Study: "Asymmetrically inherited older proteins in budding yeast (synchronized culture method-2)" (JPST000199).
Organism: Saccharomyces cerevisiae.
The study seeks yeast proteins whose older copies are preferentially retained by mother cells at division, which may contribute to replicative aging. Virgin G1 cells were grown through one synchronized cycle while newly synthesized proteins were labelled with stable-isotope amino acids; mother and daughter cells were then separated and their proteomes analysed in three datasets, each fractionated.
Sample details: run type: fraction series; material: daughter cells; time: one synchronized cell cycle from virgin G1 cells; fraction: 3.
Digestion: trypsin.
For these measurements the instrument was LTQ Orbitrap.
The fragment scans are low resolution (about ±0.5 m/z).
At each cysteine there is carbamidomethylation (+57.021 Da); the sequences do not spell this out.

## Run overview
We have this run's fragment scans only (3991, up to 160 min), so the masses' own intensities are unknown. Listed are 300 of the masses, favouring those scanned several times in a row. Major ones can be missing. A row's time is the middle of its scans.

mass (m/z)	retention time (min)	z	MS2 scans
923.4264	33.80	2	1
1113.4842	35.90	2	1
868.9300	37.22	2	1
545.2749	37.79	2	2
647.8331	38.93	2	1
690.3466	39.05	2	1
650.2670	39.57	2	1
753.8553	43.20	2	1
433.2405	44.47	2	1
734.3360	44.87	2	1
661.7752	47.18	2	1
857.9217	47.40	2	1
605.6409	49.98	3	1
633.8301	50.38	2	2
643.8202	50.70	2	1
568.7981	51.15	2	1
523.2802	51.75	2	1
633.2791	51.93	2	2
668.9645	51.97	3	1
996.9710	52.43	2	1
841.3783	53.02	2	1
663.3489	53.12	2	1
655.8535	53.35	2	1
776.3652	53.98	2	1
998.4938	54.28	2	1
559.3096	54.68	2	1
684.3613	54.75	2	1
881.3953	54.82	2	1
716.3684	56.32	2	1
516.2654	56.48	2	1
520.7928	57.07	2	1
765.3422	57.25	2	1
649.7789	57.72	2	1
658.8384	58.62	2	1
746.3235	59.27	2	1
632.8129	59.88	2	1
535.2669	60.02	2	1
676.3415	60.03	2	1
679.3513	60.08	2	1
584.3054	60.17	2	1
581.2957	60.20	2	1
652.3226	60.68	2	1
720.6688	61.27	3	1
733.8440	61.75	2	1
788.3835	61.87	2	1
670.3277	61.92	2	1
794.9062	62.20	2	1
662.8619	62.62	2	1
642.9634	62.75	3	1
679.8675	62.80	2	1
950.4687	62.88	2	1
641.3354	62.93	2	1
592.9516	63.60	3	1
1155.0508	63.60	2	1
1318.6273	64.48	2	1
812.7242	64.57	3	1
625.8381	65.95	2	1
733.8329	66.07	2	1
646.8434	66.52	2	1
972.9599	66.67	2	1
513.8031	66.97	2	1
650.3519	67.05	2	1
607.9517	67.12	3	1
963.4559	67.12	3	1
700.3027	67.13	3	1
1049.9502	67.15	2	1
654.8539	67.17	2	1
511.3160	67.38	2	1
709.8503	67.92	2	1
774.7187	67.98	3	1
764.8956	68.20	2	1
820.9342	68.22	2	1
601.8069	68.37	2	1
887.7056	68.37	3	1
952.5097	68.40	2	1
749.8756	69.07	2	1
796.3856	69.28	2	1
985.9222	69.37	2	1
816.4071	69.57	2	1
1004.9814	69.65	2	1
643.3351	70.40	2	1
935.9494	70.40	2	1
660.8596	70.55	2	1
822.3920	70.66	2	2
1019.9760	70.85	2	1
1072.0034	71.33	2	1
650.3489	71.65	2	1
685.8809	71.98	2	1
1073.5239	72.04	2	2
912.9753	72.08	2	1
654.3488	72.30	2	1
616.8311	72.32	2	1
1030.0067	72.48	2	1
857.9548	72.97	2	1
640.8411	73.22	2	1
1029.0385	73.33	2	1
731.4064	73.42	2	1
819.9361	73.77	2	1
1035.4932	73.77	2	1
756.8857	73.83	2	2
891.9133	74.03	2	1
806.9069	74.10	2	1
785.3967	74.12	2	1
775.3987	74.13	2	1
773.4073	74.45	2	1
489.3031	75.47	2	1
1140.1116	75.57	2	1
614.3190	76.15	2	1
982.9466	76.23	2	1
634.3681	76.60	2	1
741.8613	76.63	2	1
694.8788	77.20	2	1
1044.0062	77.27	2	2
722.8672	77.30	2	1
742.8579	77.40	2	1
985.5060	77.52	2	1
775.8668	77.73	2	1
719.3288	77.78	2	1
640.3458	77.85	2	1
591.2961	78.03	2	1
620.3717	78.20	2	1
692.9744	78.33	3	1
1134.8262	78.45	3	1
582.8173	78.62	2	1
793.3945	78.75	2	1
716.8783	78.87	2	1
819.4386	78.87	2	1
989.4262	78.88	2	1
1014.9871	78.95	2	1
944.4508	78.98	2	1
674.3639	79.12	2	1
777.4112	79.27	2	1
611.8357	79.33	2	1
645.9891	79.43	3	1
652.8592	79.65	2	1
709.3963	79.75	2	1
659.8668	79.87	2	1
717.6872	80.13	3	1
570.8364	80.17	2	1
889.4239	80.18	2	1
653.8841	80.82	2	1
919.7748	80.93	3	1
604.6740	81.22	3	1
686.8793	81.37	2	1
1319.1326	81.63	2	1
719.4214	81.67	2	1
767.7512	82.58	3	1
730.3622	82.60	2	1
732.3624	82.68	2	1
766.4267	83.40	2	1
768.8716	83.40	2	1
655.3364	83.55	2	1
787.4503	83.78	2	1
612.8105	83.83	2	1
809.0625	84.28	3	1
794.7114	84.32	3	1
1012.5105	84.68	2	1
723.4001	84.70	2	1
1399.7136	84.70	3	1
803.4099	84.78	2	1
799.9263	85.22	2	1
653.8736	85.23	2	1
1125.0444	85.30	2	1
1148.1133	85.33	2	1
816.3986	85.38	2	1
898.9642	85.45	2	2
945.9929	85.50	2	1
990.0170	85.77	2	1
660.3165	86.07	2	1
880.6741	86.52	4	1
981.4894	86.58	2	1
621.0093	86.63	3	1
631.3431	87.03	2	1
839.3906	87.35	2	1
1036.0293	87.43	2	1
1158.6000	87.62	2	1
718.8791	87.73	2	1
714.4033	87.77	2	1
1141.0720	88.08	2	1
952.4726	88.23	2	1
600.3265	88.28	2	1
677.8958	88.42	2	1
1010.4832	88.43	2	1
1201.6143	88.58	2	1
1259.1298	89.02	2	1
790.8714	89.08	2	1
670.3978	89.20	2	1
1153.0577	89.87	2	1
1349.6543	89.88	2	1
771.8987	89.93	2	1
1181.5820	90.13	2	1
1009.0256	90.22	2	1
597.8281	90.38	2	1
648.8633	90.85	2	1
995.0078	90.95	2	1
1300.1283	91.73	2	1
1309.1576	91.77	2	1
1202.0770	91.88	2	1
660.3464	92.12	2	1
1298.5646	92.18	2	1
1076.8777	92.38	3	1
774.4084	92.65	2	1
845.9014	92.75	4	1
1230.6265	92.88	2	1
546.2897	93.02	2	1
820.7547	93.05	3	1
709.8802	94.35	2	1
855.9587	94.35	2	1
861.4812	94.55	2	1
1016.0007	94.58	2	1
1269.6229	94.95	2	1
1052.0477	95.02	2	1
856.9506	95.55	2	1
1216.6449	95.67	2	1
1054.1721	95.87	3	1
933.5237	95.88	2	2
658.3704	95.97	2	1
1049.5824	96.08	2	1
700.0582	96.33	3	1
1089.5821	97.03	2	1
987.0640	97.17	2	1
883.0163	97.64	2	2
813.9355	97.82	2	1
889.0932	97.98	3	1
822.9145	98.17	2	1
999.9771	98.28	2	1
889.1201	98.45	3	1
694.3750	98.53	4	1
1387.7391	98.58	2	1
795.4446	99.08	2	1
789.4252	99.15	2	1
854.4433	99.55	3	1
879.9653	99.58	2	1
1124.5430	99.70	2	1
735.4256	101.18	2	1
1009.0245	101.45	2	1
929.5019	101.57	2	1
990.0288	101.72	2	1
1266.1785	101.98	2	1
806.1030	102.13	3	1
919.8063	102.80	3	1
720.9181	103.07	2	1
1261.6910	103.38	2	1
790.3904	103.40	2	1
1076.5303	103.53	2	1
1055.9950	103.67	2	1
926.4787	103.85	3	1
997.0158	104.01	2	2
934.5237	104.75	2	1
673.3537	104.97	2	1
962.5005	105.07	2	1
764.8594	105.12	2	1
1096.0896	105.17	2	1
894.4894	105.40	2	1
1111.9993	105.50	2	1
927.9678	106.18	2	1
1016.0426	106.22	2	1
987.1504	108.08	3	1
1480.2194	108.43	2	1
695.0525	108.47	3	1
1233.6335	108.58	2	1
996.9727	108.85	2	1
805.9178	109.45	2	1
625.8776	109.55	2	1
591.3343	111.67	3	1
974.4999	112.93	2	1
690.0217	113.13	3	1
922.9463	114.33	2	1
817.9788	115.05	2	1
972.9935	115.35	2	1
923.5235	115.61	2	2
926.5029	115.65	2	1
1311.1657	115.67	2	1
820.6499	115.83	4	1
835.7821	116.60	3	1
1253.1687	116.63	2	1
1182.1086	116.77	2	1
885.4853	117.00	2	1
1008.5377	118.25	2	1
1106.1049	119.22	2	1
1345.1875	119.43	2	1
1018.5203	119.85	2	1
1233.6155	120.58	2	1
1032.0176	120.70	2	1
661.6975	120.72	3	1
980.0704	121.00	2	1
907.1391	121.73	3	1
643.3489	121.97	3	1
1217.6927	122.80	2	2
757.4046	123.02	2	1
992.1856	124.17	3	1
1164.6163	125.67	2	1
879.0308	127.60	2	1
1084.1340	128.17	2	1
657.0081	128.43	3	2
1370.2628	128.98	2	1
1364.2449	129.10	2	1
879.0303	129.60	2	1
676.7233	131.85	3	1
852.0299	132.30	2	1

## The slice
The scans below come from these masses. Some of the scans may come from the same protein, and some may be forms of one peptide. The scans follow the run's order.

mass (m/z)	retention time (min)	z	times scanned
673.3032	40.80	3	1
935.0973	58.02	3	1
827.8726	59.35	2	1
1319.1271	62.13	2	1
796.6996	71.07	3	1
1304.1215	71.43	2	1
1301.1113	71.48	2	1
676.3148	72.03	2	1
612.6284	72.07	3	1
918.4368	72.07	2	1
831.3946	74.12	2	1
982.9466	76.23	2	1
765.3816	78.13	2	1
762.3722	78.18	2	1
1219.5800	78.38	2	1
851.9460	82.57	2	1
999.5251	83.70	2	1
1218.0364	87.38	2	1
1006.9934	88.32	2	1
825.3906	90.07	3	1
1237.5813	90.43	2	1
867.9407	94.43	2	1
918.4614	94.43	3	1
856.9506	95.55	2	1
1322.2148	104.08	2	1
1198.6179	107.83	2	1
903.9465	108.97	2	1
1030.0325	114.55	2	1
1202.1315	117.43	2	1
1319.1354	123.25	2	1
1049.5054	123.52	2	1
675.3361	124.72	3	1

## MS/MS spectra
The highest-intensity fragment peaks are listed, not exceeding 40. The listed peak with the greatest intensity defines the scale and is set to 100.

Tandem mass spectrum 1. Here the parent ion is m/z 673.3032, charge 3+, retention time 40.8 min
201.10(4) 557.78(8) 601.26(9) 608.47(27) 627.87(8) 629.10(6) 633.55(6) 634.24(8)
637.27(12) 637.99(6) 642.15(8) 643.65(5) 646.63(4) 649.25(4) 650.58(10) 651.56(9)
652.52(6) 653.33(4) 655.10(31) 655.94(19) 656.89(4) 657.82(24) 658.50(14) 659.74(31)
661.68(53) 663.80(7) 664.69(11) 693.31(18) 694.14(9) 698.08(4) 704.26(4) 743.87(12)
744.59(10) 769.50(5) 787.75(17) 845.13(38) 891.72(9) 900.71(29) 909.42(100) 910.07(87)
Peak labels: 909.42 -> y(17)++, 845.13 -> y(16)++, 659.74 -> b(13)++, 608.47 -> y(11)++, 657.82 -> y(12)++, 693.31 -> y(13)++, 787.75 -> y(15)++, 743.87 -> y(14)++, 704.26 -> b(7)+, 201.10 -> b(2)+
Best match: AEEDSTAVTNENGHISSEK - 90%
From: Protein SRL2 (SRL2, Q12020)

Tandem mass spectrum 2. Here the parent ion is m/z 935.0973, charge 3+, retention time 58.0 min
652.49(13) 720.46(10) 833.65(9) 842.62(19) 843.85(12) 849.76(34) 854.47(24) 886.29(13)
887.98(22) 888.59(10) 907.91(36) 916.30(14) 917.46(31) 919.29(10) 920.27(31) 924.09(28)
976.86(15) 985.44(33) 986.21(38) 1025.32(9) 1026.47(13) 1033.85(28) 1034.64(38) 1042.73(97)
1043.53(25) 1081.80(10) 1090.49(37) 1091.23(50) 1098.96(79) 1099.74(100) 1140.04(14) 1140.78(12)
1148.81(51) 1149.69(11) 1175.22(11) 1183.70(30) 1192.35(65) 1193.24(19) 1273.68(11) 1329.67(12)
Peak labels: 1042.73 -> y(18)++, 1098.96 -> y(19)++, 1192.35 -> y(21)++, 1148.81 -> y(20)++, 849.76 -> y(22)+++, 985.44 -> y(17)++, 887.98 -> y(23)+++, 842.62 -> y(14)++, 652.49 -> y(11)++, 1273.68 -> y(22)++, 720.46 -> b(7)+
Best match: AADYSVINGNDENHKEDNNESQIVK - 90%
From: ATP-dependent RNA helicase ROK1 (ROK1, P45818)

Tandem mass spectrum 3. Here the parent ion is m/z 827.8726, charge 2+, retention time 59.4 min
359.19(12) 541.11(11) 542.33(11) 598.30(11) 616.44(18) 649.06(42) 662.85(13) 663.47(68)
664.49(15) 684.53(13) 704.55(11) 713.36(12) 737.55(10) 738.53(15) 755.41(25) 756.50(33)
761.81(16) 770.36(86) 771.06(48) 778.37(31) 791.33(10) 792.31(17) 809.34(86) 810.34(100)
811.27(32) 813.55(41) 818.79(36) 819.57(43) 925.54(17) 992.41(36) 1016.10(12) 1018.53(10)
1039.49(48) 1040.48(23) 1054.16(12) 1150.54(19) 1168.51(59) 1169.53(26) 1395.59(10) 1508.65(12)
Peak labels: 770.36 -> y(13)++, 663.47 -> y(6)+, 1168.51 -> y(10)+, 1039.49 -> y(9)+, 649.06 -> y(11)++, 992.41 -> b(8)+, 818.79 -> precursor-H2O++, 778.37 -> y(7)+, 1169.53 -> y(10)+ 13C, 1040.48 -> y(9)+ 13C, 1150.54 -> y(10)-H2O+, 616.44 -> b(5)+, 925.54 -> y(8)+, 664.49 -> y(6)+ 13C, 662.85 -> b(11)++, 359.19 -> b(3)+, 713.36 -> b(6)-NH3+ or y(12)++, 1508.65 -> b(13)+, 704.55 -> y(12)-H2O++, 598.30 -> b(5)-H2O+, 1395.59 -> b(12)+
Best match: DNEKENFDSNMAIK - 99%
From: Nucleoporin NUP159 (NUP159, P40477)

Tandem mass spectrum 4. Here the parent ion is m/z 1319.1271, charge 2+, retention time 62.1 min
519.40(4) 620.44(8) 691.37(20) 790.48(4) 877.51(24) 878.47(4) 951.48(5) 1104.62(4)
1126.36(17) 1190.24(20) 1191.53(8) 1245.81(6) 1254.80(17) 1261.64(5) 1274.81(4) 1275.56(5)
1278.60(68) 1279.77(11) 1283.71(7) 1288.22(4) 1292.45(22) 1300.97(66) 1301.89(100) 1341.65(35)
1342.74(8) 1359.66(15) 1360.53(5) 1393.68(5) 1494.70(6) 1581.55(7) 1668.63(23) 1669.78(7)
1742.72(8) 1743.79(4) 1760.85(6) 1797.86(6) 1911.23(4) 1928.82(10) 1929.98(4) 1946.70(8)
Peak labels: 1278.60 -> y(13)+, 1341.65 -> b(13)-H2O+, 877.51 -> y(9)+, 1668.63 -> y(17)+, 1190.24 -> y(24)++, 691.37 -> y(7)+, 1254.80 -> y(25)++, 1126.36 -> y(23)++ or b(11)-NH3+, 1359.66 -> b(13)+, 1279.77 -> y(13)+ 13C, 1928.82 -> b(19)-H2O+, 1342.74 -> b(13)-H2O+ 13C, 1191.53 -> y(12)+, 1946.70 -> b(19)+, 620.44 -> y(6)+, 1742.72 -> b(17)-H2O+, 1581.55 -> y(16)+, 1669.78 -> y(17)+ 13C, 1760.85 -> b(17)+, 1494.70 -> y(15)+, 1797.86 -> y(18)+, 951.48 -> b(9)-H2O+, 1393.68 -> y(14)+, 1360.53 -> b(13)+ 13C, 1261.64 -> y(13)-NH3+, 1104.62 -> y(11)+, 878.47 -> y(9)+ 13C, 790.48 -> y(8)+, 519.40 -> y(5)+
Best match: EEKPIGSVESSTDSSNISVATSGNNK - 99%
From: Protein EAP1 (EAP1, P36041)

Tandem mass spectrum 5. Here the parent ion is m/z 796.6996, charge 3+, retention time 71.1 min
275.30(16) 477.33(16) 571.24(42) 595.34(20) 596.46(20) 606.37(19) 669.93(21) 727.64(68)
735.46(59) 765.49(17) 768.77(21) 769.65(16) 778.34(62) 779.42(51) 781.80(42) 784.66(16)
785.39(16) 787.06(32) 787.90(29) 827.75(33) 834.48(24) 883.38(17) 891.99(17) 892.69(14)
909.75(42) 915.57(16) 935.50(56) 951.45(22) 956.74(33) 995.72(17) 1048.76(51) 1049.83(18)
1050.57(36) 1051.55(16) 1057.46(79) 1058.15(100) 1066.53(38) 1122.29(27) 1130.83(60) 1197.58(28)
Peak labels: 1057.46 -> b(19)++, 727.64 -> b(13)++, 778.34 -> b(14)++, 1130.83 -> y(20)++, 735.46 -> y(6)+, 935.50 -> y(8)+, 1048.76 -> b(19)-H2O++, 571.24 -> b(6)+, 909.75 -> y(15)++, 1050.57 -> y(9)+, 956.74 -> b(17)++, 827.75 -> b(15)++, 1197.58 -> y(10)+, 834.48 -> y(7)+, 669.93 -> b(12)++, 595.34 -> b(16)+++, 606.37 -> y(5)+, 995.72 -> y(17)++, 891.99 -> b(16)++, 477.33 -> y(4)+, 915.57 -> b(9)+, 1051.55 -> y(9)+ 13C, 275.30 -> y(2)+
Best match: KGNVGDTKDEFFDTVEESDQK - 99%
From: Eisosome protein SEG1 (SEG1, Q04279)

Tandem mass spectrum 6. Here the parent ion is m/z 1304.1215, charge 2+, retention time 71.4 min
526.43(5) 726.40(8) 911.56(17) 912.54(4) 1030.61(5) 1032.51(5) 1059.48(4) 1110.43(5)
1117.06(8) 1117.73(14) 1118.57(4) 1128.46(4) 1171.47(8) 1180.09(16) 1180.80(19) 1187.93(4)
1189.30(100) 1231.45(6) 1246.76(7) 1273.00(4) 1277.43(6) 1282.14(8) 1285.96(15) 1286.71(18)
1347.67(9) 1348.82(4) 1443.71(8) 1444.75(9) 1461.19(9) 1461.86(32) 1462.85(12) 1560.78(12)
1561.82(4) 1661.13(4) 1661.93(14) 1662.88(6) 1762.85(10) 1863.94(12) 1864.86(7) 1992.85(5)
Peak labels: 1189.30 -> y(22)++, 1461.86 -> y(13)+, 1180.09 -> y(22)-H2O++, 1117.73 -> y(10)+, 1661.93 -> y(15)+, 1560.78 -> y(14)+, 1462.85 -> y(13)+ 13C, 1863.94 -> y(17)+, 1762.85 -> y(16)+, 1347.67 -> y(12)+, 1444.75 -> y(13)-NH3+, 726.40 -> b(7)-H2O+, 1443.71 -> y(13)-H2O+, 1171.47 -> b(22)++, 1864.86 -> y(17)+ 13C, 1246.76 -> y(11)+, 526.43 -> b(5)-H2O+, 1032.51 -> y(19)++, 1030.61 -> y(9)+, 1992.85 -> y(18)+, 1561.82 -> y(14)+ 13C, 1128.46 -> b(11)-H2O+, 1348.82 -> y(12)+ 13C
Best match: TEPSEAETTTVNTESLGQAEHEIK[Label:13C(6)] - 99%
From: Cell wall assembly regulator SMI1 (SMI1, P32566)

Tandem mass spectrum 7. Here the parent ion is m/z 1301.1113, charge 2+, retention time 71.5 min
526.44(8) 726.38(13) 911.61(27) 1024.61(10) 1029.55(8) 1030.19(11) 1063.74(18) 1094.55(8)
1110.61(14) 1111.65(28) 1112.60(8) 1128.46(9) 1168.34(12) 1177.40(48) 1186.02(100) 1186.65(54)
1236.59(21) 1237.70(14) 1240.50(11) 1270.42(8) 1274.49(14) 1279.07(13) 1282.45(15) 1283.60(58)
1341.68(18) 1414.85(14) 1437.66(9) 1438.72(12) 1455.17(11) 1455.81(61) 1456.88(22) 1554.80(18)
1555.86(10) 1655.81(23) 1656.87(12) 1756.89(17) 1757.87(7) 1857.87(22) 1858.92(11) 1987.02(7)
Relative to scan 6, this peptide measures about 6.02 Da lighter. Shifted by that mass: scan 6's y(9)+ to 1024.61, y(10)+ to 1111.65, y(11)+ to 1240.50, y(12)+ to 1341.68, y(13)+ to 1455.81.
Peak labels: 1186.02 -> y(22)++, 1455.81 -> y(13)+, 1177.40 -> y(22)-H2O++, 1111.65 -> y(10)+, 911.61 -> y(8)+, 1655.81 -> y(15)+, 1456.88 -> y(13)+ 13C, 1857.87 -> y(17)+ or b(18)-H2O+, 1341.68 -> y(12)+, 1554.80 -> y(14)+, 1756.89 -> y(16)+, 726.38 -> y(6)+, 1656.87 -> y(15)+ 13C, 1438.72 -> y(13)-NH3+, 1240.50 -> y(11)+, 1555.86 -> y(14)+ 13C, 1024.61 -> y(9)+, 1128.46 -> b(11)-H2O+, 1437.66 -> y(13)-H2O+, 1029.55 -> b(10)-H2O+ or y(19)++, 1112.60 -> y(10)+ 13C, 1094.55 -> y(10)-NH3+, 526.44 -> y(4)+, 1987.02 -> y(18)+, 1757.87 -> y(16)+ 13C
Best match: TEPSEAETTTVNTESLGQAEHEIK - 99%
From: Cell wall assembly regulator SMI1 (SMI1, P32566)

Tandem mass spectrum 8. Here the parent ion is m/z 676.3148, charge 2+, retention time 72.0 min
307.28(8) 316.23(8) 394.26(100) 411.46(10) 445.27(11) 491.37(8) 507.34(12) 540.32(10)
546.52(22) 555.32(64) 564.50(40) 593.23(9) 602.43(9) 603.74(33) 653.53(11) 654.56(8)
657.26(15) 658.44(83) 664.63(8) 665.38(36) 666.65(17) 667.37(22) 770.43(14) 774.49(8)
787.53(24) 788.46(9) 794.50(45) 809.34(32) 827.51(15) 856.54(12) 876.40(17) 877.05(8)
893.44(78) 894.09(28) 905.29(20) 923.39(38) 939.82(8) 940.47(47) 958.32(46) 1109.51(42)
Peak labels: 394.26 -> y(3)+, 555.32 -> y(9)++, 940.47 -> b(8)-H2O+, 958.32 -> b(8)+, 794.50 -> y(7)+, 1109.51 -> y(9)+, 564.50 -> y(5)+, 923.39 -> y(8)+, 665.38 -> y(6)+, 667.37 -> precursor-H2O++, 546.52 -> y(9)-H2O++ or y(5)-H2O+, 827.51 -> b(7)-H2O+, 770.43 -> b(6)-H2O+, 507.34 -> y(4)+, 540.32 -> b(4)-H2O+, 307.28 -> y(2)+
Best match: EIWEETGISCK - 99%
From: NAD-capped RNA hydrolase NPY1 (NPY1, P53164)

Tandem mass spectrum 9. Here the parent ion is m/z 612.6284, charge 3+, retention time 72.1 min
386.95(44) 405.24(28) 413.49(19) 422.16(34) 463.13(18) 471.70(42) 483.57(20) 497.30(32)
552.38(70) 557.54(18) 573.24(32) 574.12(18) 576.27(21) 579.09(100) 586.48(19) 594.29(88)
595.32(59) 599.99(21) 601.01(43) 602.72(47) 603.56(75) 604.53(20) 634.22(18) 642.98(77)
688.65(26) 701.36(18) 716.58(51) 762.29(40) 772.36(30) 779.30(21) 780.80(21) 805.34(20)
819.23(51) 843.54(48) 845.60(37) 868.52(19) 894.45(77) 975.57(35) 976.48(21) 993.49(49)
Peak labels: 894.45 -> y(7)+, 642.98 -> b(12)++, 552.38 -> y(4)+, 716.58 -> b(13)++, 993.49 -> y(8)+, 843.54 -> b(8)+, 386.95 -> b(7)++, 471.70 -> b(9)++, 845.60 -> b(15)++, 422.16 -> b(8)++, 497.30 -> y(8)++, 772.36 -> b(7)+, 405.24 -> y(3)+, 780.80 -> b(14)++ or y(14)-H2O++, 779.30 -> y(6)+, 586.48 -> b(11)++, 701.36 -> b(6)+
Best match: KEEEANAAVDNIFEEK - 99%
From: mRNA-capping enzyme subunit beta (CET1, O13297)

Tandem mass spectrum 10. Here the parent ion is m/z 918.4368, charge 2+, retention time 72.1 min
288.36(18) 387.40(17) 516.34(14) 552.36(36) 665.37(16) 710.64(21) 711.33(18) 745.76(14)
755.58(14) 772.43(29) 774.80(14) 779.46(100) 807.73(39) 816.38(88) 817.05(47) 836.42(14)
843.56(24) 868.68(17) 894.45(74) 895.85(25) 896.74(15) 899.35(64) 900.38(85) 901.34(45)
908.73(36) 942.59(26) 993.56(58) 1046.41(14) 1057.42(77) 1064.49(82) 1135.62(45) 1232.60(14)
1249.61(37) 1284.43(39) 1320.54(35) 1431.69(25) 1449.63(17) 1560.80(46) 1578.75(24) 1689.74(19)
Same neutral mass as scan 9, at another charge and at about the same time. Shared peaks include scan 9's b(7)+, b(8)+, y(4)+, y(6)+, y(7)+ and y(8)+.
Peak labels: 779.46 -> y(6)+, 1064.49 -> y(9)+, 1057.42 -> b(10)+, 894.45 -> y(7)+, 993.56 -> y(8)+, 1560.80 -> b(14)+, 1135.62 -> y(10)+, 1249.61 -> y(11)+, 552.36 -> y(4)+, 1320.54 -> y(12)+, 772.43 -> b(7)+, 942.59 -> b(9)+, 1431.69 -> b(13)+, 843.56 -> b(8)+, 1578.75 -> y(14)+, 1689.74 -> b(15)+, 1449.63 -> y(13)+, 665.37 -> y(5)+, 1232.60 -> y(11)-NH3+, 516.34 -> b(4)+, 836.42 -> b(15)-H2O++
Best match: KEEEANAAVDNIFEEK - 99%
From: mRNA-capping enzyme subunit beta (CET1, O13297)

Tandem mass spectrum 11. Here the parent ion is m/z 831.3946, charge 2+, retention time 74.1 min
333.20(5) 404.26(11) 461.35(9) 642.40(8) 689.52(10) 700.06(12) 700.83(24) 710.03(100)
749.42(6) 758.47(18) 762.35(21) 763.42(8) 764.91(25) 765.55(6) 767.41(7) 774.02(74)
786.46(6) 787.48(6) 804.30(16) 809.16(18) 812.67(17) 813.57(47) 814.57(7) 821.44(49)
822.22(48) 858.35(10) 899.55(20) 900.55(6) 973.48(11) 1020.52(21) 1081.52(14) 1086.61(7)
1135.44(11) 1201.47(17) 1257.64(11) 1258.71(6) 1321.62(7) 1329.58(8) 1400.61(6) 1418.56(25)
Peak labels: 710.03 -> y(11)++, 774.02 -> y(12)++, 764.91 -> y(12)-H2O++, 1418.56 -> y(11)+, 700.83 -> y(11)-H2O++, 1020.52 -> y(8)+, 758.47 -> b(12)++, 1201.47 -> b(10)+, 804.30 -> y(6)+, 1135.44 -> y(9)+, 973.48 -> b(8)+, 689.52 -> y(5)+, 858.35 -> b(7)+, 461.35 -> y(3)+, 1329.58 -> b(11)+, 642.40 -> b(5)+, 1321.62 -> y(10)+, 1086.61 -> b(9)+, 787.48 -> y(6)-NH3+, 749.42 -> b(12)-H2O++, 1400.61 -> y(11)-H2O+, 786.46 -> y(6)-H2O+, 333.20 -> y(2)+
Best match: DKPWDTDDIDKWK - 99%
From: KRR1 small subunit processome component (KRR1, P25586)

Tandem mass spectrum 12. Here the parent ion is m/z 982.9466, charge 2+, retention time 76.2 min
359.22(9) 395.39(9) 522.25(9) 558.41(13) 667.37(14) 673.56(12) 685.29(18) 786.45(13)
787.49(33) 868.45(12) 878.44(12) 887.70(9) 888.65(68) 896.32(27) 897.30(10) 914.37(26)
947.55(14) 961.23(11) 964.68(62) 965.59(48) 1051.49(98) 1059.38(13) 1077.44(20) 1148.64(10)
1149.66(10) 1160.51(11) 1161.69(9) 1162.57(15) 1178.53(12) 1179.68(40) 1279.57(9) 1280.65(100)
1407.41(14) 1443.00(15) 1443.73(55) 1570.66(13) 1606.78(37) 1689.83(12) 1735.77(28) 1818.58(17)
Peak labels: 1280.65 -> y(10)+, 1051.49 -> y(8)+, 888.65 -> y(7)+, 1443.73 -> y(11)+, 1179.68 -> y(9)+, 1606.78 -> y(12)+, 787.49 -> y(6)+, 1735.77 -> y(13)+, 896.32 -> b(7)-H2O+, 914.37 -> b(7)+, 1077.44 -> b(8)+, 685.29 -> b(5)+, 1162.57 -> y(9)-NH3+, 667.37 -> b(5)-H2O+, 1407.41 -> b(11)+, 786.45 -> b(6)+, 558.41 -> y(4)+, 1059.38 -> b(8)-H2O+, 1570.66 -> b(12)+, 673.56 -> y(5)+, 1178.53 -> b(9)+, 868.45 -> y(13)++, 1160.51 -> b(9)-H2O+, 897.30 -> b(7)-H2O+ 13C, 522.25 -> b(4)+, 1161.69 -> b(9)-H2O+ 13C, 359.22 -> b(3)+, 395.39 -> y(3)+
Best match: TQEYYTQYTNDYLEK[Label:13C(6)] - 99%
From: Cell division control protein 53 (CDC53, Q12018)

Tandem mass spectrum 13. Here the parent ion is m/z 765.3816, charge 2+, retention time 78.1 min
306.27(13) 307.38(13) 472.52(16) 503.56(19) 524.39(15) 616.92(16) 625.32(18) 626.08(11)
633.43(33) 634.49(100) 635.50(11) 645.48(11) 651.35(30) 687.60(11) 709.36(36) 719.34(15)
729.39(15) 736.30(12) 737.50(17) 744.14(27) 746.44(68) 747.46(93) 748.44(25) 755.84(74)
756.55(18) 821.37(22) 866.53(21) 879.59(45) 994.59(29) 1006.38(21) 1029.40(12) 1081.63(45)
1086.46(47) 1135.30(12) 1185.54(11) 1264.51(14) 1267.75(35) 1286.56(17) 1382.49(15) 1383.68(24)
Peak labels: 634.49 -> y(11)++, 746.44 -> b(6)-H2O+, 879.59 -> y(8)+, 1081.63 -> y(10)+, 709.36 -> y(6)+, 1267.75 -> y(11)+, 633.43 -> b(5)-H2O+, 651.35 -> b(5)+, 994.59 -> y(9)+, 821.37 -> b(7)+, 1006.38 -> b(9)+, 756.55 -> precursor-H2O++, 524.39 -> y(4)+, 1264.51 -> b(11)+
Best match: VYWSDIGGQEELK[Label:13C(6)] - 99%
From: ATPase family gene 2 protein (AFG2, P32794)

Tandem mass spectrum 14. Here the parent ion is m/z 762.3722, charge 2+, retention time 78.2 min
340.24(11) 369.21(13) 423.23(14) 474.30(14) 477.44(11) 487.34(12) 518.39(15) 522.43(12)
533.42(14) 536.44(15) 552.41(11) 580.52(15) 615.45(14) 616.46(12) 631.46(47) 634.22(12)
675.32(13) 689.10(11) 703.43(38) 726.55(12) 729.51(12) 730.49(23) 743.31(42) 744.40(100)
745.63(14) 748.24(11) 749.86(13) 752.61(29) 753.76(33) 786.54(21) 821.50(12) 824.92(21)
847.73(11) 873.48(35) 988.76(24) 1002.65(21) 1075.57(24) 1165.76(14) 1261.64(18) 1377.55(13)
Compared with scan 13, the neutral mass is about 6.02 Da lighter. Shared peaks include that scan's b(7)+. Shifted by that mass: scan 13's y(4)+ to 518.39, y(6)+ to 703.43, y(8)+ to 873.48, y(10)+ to 1075.57, y(11)+ to 1261.64.
Peak labels: 631.46 -> y(11)++, 703.43 -> y(6)+, 873.48 -> y(8)+, 753.76 -> precursor-H2O++, 1075.57 -> y(10)+, 1261.64 -> y(11)+, 518.39 -> y(4)+, 536.44 -> b(4)+, 1377.55 -> b(12)+, 821.50 -> b(7)+
Best match: VYWSDIGGQEELK - 99%
From: ATPase family gene 2 protein (AFG2, P32794)

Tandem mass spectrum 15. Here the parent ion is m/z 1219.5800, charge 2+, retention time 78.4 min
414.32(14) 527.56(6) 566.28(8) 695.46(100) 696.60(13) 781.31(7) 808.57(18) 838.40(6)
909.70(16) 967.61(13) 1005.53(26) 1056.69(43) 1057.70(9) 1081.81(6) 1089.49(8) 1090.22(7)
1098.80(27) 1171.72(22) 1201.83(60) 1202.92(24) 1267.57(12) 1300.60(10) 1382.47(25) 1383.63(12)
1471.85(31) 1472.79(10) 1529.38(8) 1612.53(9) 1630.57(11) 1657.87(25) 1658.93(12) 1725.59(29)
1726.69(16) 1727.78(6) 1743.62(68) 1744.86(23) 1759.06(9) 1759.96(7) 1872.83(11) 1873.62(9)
Peak labels: 695.46 -> y(7)+, 1743.62 -> b(16)+, 1056.69 -> y(10)+, 1471.85 -> y(14)+, 1098.80 -> y(21)++, 1382.47 -> b(13)+, 1657.87 -> y(16)+, 1171.72 -> y(11)+, 808.57 -> y(8)+, 909.70 -> y(9)+, 414.32 -> y(4)+, 967.61 -> b(9)+, 696.60 -> y(7)+ 13C, 1267.57 -> b(12)+, 1658.93 -> y(16)+ 13C, 1383.63 -> b(13)+ 13C, 1872.83 -> y(18)+, 1630.57 -> b(15)+, 1300.60 -> y(12)+, 1472.79 -> y(14)+ 13C, 1759.06 -> y(17)+, 1057.70 -> y(10)+ 13C, 566.28 -> b(5)+, 1089.49 -> y(21)-H2O++, 1759.96 -> y(17)+ 13C, 781.31 -> b(7)+, 527.56 -> y(5)+, 838.40 -> b(8)+
Best match: LEGHENTGEGNEDFTLPAIAPAR - 99%
From: Cell division control protein 12 (CDC12, P32468)

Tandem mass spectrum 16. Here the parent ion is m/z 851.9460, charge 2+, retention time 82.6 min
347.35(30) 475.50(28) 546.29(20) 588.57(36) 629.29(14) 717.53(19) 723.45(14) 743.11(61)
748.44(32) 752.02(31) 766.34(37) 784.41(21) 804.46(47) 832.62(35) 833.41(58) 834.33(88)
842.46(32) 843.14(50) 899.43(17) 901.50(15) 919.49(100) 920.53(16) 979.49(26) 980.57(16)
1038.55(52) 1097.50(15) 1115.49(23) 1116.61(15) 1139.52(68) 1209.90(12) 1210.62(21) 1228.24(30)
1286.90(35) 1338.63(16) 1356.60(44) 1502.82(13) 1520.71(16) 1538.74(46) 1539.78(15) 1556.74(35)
Peak labels: 1139.52 -> y(10)+, 1038.55 -> y(9)+, 843.14 -> precursor-H2O++, 1286.90 -> y(11)+, 752.02 -> y(13)++, 546.29 -> b(5)-H2O+, 723.45 -> y(6)+, 1502.82 -> y(13)+
Best match: TVSEFTLDSEIQTVK[Label:13C(6)] - 75%
From: NET1-associated nuclear protein 1 (NAN1, Q02931), if the peptide is right

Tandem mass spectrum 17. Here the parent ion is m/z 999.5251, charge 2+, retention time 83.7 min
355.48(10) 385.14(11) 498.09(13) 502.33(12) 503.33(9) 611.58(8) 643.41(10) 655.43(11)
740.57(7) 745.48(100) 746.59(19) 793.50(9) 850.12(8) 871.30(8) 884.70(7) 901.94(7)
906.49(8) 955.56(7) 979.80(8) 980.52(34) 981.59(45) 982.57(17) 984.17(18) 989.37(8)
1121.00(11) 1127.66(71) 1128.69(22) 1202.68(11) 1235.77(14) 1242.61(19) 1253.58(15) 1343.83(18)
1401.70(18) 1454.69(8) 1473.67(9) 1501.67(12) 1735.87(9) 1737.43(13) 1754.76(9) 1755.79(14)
Peak labels: 745.48 -> y(6)+, 1127.66 -> y(10)+, 1128.69 -> y(10)+ 13C, 746.59 -> y(6)+ 13C, 1242.61 -> y(11)+, 1343.83 -> y(12)+, 1253.58 -> b(12)+, 1235.77 -> b(12)-H2O+, 655.43 -> b(6)+, 793.50 -> y(14)++, 850.12 -> y(15)++, 871.30 -> b(8)+, 1454.69 -> y(13)-H2O+, 955.56 -> y(8)-H2O+
Best match: AEVIIETDGPIDPFKEPK - 90%
From: Chromatin assembly factor 1 subunit A (RLF2, Q12495)

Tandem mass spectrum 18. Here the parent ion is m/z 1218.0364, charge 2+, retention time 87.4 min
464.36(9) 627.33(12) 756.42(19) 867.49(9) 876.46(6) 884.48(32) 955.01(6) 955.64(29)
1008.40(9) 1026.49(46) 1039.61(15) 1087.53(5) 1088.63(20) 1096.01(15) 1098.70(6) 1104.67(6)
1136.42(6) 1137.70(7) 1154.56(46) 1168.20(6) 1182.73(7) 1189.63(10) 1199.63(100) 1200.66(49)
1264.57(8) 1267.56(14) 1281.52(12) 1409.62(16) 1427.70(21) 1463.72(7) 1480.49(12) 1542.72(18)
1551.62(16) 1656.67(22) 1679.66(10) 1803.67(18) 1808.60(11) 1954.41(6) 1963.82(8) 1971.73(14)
Peak labels: 1026.49 -> y(9)+, 1154.56 -> y(10)+, 884.48 -> y(7)+, 955.64 -> y(8)+, 1656.67 -> y(14)+, 1427.70 -> y(12)+, 756.42 -> y(6)+, 1542.72 -> y(13)+, 1803.67 -> y(15)+, 1409.62 -> b(11)+, 1551.62 -> b(13)+, 1096.01 -> y(18)++, 1039.61 -> y(17)++, 1971.73 -> b(16)+, 1267.56 -> y(11)+, 627.33 -> y(5)+, 1281.52 -> b(10)+, 1480.49 -> b(12)+, 1808.60 -> b(15)+, 1679.66 -> b(14)+, 464.36 -> y(4)+, 1008.40 -> b(8)+, 867.49 -> y(7)-NH3+, 1264.57 -> b(10)-NH3+, 1963.82 -> y(16)+, 1137.70 -> y(10)-NH3+, 1463.72 -> b(12)-NH3+, 1136.42 -> y(10)-H2O+, 876.46 -> b(7)-NH3+
Best match: IMINCFNDCIQAAQEYSTEK - 99%
From: NADP-specific glutamate dehydrogenase 2 (GDH3, P39708)

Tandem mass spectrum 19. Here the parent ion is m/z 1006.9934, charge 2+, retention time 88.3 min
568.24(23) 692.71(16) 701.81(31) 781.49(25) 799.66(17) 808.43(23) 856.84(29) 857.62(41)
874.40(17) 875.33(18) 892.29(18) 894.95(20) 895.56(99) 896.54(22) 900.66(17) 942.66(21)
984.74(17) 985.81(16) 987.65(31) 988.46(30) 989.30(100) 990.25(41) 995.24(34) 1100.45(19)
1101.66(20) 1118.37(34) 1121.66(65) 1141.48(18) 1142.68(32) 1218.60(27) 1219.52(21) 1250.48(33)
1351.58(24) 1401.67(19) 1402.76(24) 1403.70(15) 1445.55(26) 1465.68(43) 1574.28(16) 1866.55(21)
Peak labels: 895.56 -> y(7)+, 1121.66 -> y(9)+, 1465.68 -> y(12)+, 857.62 -> y(14)++, 1118.37 -> b(10)+, 1250.48 -> y(10)+, 1445.55 -> b(13)+, 781.49 -> y(6)+, 1351.58 -> y(11)+, 568.24 -> y(4)+, 896.54 -> y(7)+ 13C, 1100.45 -> b(10)-H2O+, 892.29 -> b(8)+, 875.33 -> b(8)-NH3+, 874.40 -> b(8)-H2O+
Best match: VAETFNTEIINNVEEYK - 99%
From: Methylenetetrahydrofolate dehydrogenase [NAD(+)] (MTD1, Q02046)

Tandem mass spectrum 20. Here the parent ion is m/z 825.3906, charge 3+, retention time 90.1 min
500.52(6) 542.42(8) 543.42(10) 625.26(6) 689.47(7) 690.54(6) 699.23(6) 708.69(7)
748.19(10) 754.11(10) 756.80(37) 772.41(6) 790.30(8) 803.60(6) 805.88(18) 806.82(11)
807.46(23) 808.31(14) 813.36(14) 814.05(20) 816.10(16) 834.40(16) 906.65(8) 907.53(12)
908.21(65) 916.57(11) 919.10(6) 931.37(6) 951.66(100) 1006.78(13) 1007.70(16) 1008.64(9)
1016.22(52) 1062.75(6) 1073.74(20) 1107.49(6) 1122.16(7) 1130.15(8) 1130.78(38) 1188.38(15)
Peak labels: 951.66 -> y(17)++, 908.21 -> y(16)++, 1016.22 -> y(18)++, 1130.78 -> y(20)++, 756.80 -> y(13)++, 807.46 -> b(7)+, 1073.74 -> y(19)++, 805.88 -> y(14)++, 834.40 -> y(15)++, 1188.38 -> y(21)++, 808.31 -> b(7)+ 13C, 754.11 -> y(20)+++, 790.30 -> b(7)-NH3+, 699.23 -> y(12)++
Best match: VDNDESFGVNAEFLNFHEAVSK[Label:13C(6)] - 90%
From: Uncharacterized protein YMR315W (YMR315W, Q04869)

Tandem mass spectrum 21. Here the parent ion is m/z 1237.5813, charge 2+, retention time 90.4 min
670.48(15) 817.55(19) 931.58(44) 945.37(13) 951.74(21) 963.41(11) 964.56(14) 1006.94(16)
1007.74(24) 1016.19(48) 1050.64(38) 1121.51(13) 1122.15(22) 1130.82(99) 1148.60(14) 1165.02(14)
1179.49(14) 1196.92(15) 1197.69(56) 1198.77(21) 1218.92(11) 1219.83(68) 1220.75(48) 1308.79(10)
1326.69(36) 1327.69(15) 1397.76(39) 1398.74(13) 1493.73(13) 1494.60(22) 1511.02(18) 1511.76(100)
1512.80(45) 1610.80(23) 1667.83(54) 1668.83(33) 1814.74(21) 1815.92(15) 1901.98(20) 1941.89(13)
Same neutral mass as scan 20, in a different charge state and at about the same time. The peaks in common include that scan's y(17)++, y(18)++ and y(20)++.
Peak labels: 1511.76 -> y(13)+, 1130.82 -> y(20)++, 1197.69 -> y(10)+, 1667.83 -> y(15)+, 1016.19 -> y(18)++, 1512.80 -> y(13)+ 13C, 1397.76 -> y(12)+, 1050.64 -> y(9)+, 1326.69 -> y(11)+, 1668.83 -> y(15)+ 13C, 1610.80 -> y(14)+, 1198.77 -> y(10)+ 13C, 951.74 -> y(17)++, 1901.98 -> y(17)+, 1327.69 -> y(11)+ 13C, 1148.60 -> b(11)+, 1121.51 -> y(20)-H2O++, 1398.74 -> y(12)+ 13C, 945.37 -> b(9)-H2O+, 1493.73 -> y(13)-H2O+, 963.41 -> b(9)+
Best match: VDNDESFGVNAEFLNFHEAVSK[Label:13C(6)] - 99%
From: Uncharacterized protein YMR315W (YMR315W, Q04869)

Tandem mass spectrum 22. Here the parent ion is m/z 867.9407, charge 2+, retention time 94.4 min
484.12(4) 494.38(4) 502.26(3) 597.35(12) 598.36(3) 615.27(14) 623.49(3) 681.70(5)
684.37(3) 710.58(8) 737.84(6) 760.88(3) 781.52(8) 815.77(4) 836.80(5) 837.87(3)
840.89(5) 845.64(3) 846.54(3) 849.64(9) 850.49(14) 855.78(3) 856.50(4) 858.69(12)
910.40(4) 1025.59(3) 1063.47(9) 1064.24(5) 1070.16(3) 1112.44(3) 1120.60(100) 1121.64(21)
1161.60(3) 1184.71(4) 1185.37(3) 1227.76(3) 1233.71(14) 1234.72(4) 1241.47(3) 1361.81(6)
Peak labels: 1120.60 -> y(10)+, 1121.64 -> y(10)+ 13C, 1233.71 -> y(11)+, 615.27 -> b(5)+, 597.35 -> b(5)-H2O+, 858.69 -> precursor-H2O++, 781.52 -> y(7)+, 1361.81 -> y(12)+, 494.38 -> y(4)+, 1234.72 -> y(11)+ 13C, 684.37 -> a(6)+, 623.49 -> y(5)+, 1025.59 -> b(9)+, 502.26 -> b(4)+
Best match: EMIQLPLEASETFAR - 99%
From: ATPase family gene 2 protein (AFG2, P32794)

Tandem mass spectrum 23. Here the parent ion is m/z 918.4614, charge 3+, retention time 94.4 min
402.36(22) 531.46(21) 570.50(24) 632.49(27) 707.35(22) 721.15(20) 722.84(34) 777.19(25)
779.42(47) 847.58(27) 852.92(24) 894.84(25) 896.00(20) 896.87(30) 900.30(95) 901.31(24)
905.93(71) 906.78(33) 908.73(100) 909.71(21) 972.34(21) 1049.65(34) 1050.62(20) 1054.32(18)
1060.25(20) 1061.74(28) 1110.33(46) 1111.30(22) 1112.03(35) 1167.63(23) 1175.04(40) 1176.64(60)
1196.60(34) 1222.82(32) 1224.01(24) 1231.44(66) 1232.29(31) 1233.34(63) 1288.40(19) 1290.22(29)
Peak labels: -
Best match: unidentified

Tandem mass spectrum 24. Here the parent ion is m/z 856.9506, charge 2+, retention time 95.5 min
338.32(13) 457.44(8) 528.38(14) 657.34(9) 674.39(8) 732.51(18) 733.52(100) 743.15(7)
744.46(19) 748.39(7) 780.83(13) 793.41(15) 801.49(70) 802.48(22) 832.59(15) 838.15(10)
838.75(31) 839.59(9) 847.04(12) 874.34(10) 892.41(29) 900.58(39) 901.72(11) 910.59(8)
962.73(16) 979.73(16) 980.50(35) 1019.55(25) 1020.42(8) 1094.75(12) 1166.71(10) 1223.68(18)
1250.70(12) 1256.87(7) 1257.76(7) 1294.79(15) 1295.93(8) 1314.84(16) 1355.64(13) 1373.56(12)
Peak labels: 733.52 -> y(6)+, 980.50 -> b(9)+, 1314.84 -> y(11)+, 962.73 -> y(8)-NH3+ or b(9)-H2O+, 979.73 -> y(8)+, 832.59 -> y(7)+, 1094.75 -> y(9)+, 1257.76 -> y(10)+, 743.15 -> y(13)++
Best match: VEGIGYDFVPQVLDR[Label:13C(6)] - 99%
From: Cystathionine beta-synthase (CYS4, P32582)

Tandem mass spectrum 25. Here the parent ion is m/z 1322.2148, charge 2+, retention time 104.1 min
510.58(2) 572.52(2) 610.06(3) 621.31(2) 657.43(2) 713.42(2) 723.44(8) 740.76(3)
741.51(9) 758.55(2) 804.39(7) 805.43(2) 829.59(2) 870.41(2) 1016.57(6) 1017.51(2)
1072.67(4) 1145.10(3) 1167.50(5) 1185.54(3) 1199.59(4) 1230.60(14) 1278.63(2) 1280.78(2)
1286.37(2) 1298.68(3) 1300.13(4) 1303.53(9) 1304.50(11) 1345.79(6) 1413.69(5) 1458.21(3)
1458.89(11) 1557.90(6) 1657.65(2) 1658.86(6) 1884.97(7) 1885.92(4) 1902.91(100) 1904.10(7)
Peak labels: 1902.91 -> y(18)+, 1230.60 -> y(12)+, 1458.89 -> y(14)+, 741.51 -> b(8)+, 723.44 -> b(8)-H2O+, 1904.10 -> y(18)+ 13C, 1884.97 -> y(18)-H2O+, 1557.90 -> y(15)+, 1658.86 -> y(16)+, 1345.79 -> y(13)+, 1413.69 -> b(14)+, 1167.50 -> b(12)-H2O+, 1072.67 -> y(10)+, 1145.10 -> y(22)++, 1298.68 -> b(13)+, 1185.54 -> b(12)+, 713.42 -> a(8)+, 758.55 -> y(7)+, 1280.78 -> b(13)-H2O+, 829.59 -> y(8)+, 572.52 -> y(5)+
Best match: AGIITEGVPFTVIDGTNEASVINVVK - 90%
From: Dihydrofolate synthetase (FOL3, Q12676)

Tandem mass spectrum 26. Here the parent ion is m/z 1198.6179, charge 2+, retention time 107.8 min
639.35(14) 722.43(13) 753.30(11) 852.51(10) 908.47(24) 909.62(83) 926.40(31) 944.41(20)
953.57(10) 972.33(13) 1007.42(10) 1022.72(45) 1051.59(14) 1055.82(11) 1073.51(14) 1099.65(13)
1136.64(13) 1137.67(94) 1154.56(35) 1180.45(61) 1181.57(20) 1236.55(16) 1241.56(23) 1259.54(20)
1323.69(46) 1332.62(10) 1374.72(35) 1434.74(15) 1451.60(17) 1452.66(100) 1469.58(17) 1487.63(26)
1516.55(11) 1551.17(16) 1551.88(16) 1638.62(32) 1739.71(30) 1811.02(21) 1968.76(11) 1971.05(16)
Peak labels: 1452.66 -> y(14)+, 1137.67 -> y(11)+, 909.62 -> y(9)+, 1323.69 -> y(13)+, 1022.72 -> y(10)+, 1374.72 -> b(14)+, 1638.62 -> y(16)+, 926.40 -> b(10)-H2O+, 1739.71 -> y(17)+, 1487.63 -> b(15)+, 1241.56 -> b(13)-H2O+, 1811.02 -> y(18)+, 944.41 -> b(10)+, 1259.54 -> b(13)+, 1469.58 -> b(15)-H2O+, 1551.88 -> y(15)+, 1971.05 -> y(19)+, 1236.55 -> y(12)+, 1434.74 -> y(14)-H2O+, 639.35 -> b(7)-H2O+, 1073.51 -> b(11)+, 1099.65 -> y(22)++, 1968.76 -> b(20)-H2O+, 753.30 -> y(7)+, 852.51 -> y(8)+
Best match: TPVGACATSVESVDIGVETILSGK[Label:13C(6)] - 99%
From: Fatty acid synthase subunit alpha (FAS2, P19097)

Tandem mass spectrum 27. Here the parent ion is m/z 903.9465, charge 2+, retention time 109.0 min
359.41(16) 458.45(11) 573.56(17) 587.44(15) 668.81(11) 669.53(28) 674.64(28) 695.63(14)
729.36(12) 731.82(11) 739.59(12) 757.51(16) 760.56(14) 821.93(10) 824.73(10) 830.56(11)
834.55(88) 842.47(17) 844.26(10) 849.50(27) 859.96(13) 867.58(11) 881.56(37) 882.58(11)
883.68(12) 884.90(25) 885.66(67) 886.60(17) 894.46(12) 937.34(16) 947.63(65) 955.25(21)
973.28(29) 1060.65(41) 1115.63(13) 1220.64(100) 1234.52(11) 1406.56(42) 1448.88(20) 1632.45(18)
Peak labels: 1220.64 -> y(10)+, 834.55 -> y(7)+, 947.63 -> y(8)+, 1406.56 -> y(11)+, 1060.65 -> y(9)+, 674.64 -> y(6)+, 1448.88 -> b(12)+, 573.56 -> y(5)+, 842.47 -> b(7)-H2O+, 359.41 -> y(3)+, 587.44 -> b(5)+, 760.56 -> y(12)++, 1115.63 -> b(9)-H2O+, 729.36 -> b(6)-H2O+, 458.45 -> y(4)+, 1234.52 -> b(10)+
Best match: TGELWCLICTDVLAR - 99%
From: ATP-dependent RNA helicase ROK1 (ROK1, P45818)

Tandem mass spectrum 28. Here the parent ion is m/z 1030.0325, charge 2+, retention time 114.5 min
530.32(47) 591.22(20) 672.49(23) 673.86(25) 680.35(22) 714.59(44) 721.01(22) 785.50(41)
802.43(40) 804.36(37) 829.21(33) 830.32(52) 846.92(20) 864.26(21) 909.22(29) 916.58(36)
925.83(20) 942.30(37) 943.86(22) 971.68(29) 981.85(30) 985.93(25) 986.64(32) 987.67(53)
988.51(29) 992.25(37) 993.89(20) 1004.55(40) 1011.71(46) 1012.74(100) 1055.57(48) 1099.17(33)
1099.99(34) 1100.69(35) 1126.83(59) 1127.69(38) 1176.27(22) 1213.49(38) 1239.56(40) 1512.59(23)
Peak labels: 1126.83 -> y(10)+, 1055.57 -> y(9)+, 530.32 -> y(4)+, 714.59 -> y(6)+, 802.43 -> b(7)-H2O+, 1239.56 -> y(11)+, 1004.55 -> b(9)+, 1127.69 -> y(10)+ 13C, 942.30 -> y(8)+, 829.21 -> y(7)+, 1512.59 -> b(14)-NH3+
Best match: ENNFDAELALIDLAVFHK - 90%
From: Prolyl 3,4-dihydroxylase TPA1 (TPA1, P40032)

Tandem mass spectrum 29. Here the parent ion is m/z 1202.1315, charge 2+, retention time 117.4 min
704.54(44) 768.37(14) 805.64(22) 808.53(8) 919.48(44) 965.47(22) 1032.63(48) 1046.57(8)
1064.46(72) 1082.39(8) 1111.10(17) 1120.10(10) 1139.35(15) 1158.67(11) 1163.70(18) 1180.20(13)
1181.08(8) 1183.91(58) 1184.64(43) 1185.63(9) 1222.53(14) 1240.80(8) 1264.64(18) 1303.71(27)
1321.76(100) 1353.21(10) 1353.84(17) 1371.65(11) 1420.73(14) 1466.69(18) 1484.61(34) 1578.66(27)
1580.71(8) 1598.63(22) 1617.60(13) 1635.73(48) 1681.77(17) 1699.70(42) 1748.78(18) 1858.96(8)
Peak labels: 1321.76 -> y(12)+, 1064.46 -> b(12)-H2O+, 1032.63 -> y(9)+, 1635.73 -> y(16)+, 919.48 -> y(8)+, 704.54 -> y(6)+, 1699.70 -> b(18)+, 1484.61 -> b(16)+, 1303.71 -> y(12)-H2O+, 1578.66 -> y(15)+, 805.64 -> y(7)+, 1598.63 -> b(17)+, 965.47 -> b(11)-H2O+, 1748.78 -> y(17)+, 1264.64 -> y(11)+, 1466.69 -> b(16)-H2O+, 1163.70 -> y(10)+, 1353.84 -> b(15)-H2O+, 1681.77 -> b(18)-H2O+, 1139.35 -> b(13)+, 1222.53 -> b(14)-H2O+, 1420.73 -> y(13)+, 768.37 -> b(8)+, 1371.65 -> b(15)+, 1082.39 -> b(12)+, 808.53 -> b(9)-NH3+, 1240.80 -> b(14)+, 1858.96 -> y(19)-H2O+, 1580.71 -> b(17)-H2O+
Best match: NDLIAGAIGGTVGTMLNTPFDVVK - 90%
From: Mitochondrial 2-oxodicarboxylate carrier 2 (ODC2, Q99297)

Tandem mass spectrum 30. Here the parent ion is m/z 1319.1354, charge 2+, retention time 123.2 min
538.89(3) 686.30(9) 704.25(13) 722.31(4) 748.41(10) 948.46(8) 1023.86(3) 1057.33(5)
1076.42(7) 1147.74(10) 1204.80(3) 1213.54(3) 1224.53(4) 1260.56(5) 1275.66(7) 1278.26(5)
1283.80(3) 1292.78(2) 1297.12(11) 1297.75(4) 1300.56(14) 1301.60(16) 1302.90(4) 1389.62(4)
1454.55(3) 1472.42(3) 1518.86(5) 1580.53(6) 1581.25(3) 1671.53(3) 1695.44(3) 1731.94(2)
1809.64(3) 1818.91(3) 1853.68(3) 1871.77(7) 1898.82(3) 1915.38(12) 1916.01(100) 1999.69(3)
Peak labels: 1916.01 -> y(17)+, 704.25 -> b(7)-H2O+, 748.41 -> y(6)+, 1147.74 -> y(10)+, 686.30 -> y(12)-H2O++, 948.46 -> y(8)+, 1076.42 -> y(9)+, 1871.77 -> b(18)-H2O+, 1518.86 -> y(13)+, 1260.56 -> y(11)+, 722.31 -> b(7)+, 1389.62 -> y(12)+, 1898.82 -> y(17)-NH3+, 1283.80 -> y(23)++, 1818.91 -> y(16)+, 1731.94 -> y(15)+
Best match: AMFSATIPSNVEEIAQSIMMDPVR - 90%
From: ATP-dependent RNA helicase ROK1 (ROK1, P45818)

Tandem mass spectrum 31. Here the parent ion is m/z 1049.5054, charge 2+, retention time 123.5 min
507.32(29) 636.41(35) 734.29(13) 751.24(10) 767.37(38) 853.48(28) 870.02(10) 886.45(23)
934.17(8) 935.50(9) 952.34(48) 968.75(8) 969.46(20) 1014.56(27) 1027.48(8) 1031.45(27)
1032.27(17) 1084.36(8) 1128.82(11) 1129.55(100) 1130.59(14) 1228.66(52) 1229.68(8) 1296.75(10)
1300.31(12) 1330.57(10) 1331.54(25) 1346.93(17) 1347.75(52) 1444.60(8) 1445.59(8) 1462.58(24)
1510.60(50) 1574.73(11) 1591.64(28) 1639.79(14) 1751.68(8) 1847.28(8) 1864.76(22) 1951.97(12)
Peak labels: 1347.75 -> b(12)+, 636.41 -> y(5)+, 507.32 -> y(4)+, 1591.64 -> b(14)+, 853.48 -> b(15)++, 1014.56 -> b(9)-H2O+, 1462.58 -> b(13)+, 734.29 -> y(6)-NH3+, 1951.97 -> y(17)-H2O+, 1574.73 -> b(14)-NH3+, 751.24 -> y(6)+, 1330.57 -> b(12)-NH3+, 1445.59 -> b(13)-NH3+, 1444.60 -> b(13)-H2O+
Best match: QDIK[Label:2H(4)]EAQTNGEEDENLEK[Label:2H(4)] - 85%
From: Midasin (MDN1, Q12019)

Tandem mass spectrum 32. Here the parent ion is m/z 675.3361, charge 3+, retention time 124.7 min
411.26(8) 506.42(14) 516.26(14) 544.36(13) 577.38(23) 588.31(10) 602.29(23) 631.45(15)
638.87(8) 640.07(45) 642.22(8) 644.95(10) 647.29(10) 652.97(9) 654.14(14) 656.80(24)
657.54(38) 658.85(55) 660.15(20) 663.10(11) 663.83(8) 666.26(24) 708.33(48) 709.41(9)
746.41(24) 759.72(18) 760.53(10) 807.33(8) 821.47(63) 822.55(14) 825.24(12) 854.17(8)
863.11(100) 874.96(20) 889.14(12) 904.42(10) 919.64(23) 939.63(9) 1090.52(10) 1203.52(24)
Peak labels: 863.11 -> y(15)++, 821.47 -> y(7)+, 658.85 -> b(12)++, 708.33 -> y(6)+, 640.07 -> y(11)++, 1203.52 -> b(11)+, 746.41 -> b(7)+, 919.64 -> y(16)++, 602.29 -> b(11)++, 577.38 -> y(5)+, 874.96 -> b(16)++, 506.42 -> y(4)+, 822.55 -> y(7)+ 13C, 544.36 -> b(5)+, 1090.52 -> b(10)+, 709.41 -> y(6)+ 13C, 939.63 -> b(17)++, 854.17 -> y(15)-H2O++, 411.26 -> y(7)++
Best match: GELPFMATENIIMAMVEK - 99%
From: Adenylosuccinate lyase (ADE13, Q05911)

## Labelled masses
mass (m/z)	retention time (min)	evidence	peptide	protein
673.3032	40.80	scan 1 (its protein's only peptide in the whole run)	AEEDSTAVTNENGHISSEK	SRL2 (rests on one peptide)
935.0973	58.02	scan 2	AADYSVINGNDENHKEDNNESQIVK	ROK1
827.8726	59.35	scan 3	DNEKENFDSNMAIK	NUP159
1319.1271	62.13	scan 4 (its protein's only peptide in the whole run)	EEKPIGSVESSTDSSNISVATSGNNK	EAP1 (rests on one peptide)
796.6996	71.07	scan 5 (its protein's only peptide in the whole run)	KGNVGDTKDEFFDTVEESDQK	SEG1 (rests on one peptide)
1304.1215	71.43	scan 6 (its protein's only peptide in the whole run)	TEPSEAETTTVNTESLGQAEHEIK[Label:13C(6)]	SMI1 (rests on one peptide)
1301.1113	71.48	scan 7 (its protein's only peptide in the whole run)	TEPSEAETTTVNTESLGQAEHEIK	SMI1 (rests on one peptide)
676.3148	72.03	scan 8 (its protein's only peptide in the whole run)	EIWEETGISCK	NPY1 (rests on one peptide)
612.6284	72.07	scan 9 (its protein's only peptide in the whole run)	KEEEANAAVDNIFEEK	CET1 (rests on one peptide)
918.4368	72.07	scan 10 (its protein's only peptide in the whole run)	KEEEANAAVDNIFEEK	CET1 (rests on one peptide)
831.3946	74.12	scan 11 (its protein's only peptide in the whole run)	DKPWDTDDIDKWK	KRR1 (rests on one peptide)
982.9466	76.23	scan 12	TQEYYTQYTNDYLEK[Label:13C(6)]	CDC53
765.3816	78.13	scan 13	VYWSDIGGQEELK[Label:13C(6)]	AFG2
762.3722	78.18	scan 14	VYWSDIGGQEELK	AFG2
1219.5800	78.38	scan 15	LEGHENTGEGNEDFTLPAIAPAR	CDC12
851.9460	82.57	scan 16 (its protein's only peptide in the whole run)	TVSEFTLDSEIQTVK[Label:13C(6)] (uncertain)	NAN1, if the peptide is right (rests on one peptide)
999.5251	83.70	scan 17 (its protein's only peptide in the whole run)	AEVIIETDGPIDPFKEPK	RLF2 (rests on one peptide)
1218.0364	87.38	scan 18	IMINCFNDCIQAAQEYSTEK	GDH3
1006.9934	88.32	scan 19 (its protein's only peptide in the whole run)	VAETFNTEIINNVEEYK	MTD1 (rests on one peptide)
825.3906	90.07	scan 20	VDNDESFGVNAEFLNFHEAVSK[Label:13C(6)]	YMR315W
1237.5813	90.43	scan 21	VDNDESFGVNAEFLNFHEAVSK[Label:13C(6)]	YMR315W
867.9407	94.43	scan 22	EMIQLPLEASETFAR	AFG2
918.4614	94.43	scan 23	unknown	-
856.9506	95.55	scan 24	VEGIGYDFVPQVLDR[Label:13C(6)]	CYS4
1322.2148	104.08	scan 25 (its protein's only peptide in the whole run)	AGIITEGVPFTVIDGTNEASVINVVK	FOL3 (rests on one peptide)
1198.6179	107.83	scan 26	TPVGACATSVESVDIGVETILSGK[Label:13C(6)]	FAS2
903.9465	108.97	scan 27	TGELWCLICTDVLAR	ROK1
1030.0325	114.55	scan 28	ENNFDAELALIDLAVFHK	TPA1
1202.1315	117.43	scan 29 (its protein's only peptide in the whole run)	NDLIAGAIGGTVGTMLNTPFDVVK	ODC2 (rests on one peptide)
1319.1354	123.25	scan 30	AMFSATIPSNVEEIAQSIMMDPVR	ROK1
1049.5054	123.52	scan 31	QDIK[Label:2H(4)]EAQTNGEEDENLEK[Label:2H(4)]	MDN1
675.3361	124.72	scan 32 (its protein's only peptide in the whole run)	GELPFMATENIIMAMVEK	ADE13 (rests on one peptide)

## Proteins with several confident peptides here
- Scans 2, 27 and 30: 3 peptides of ATP-dependent RNA helicase ROK1 (ROK1, P45818). These scans cover residues 23-47, 309-332 and 420-434 of its 564 residues.
- Scans 13, 14 and 22: 2 peptides of ATPase family gene 2 protein (AFG2, P32794). These scans cover residues 513-525 and 530-544 of its 780 residues.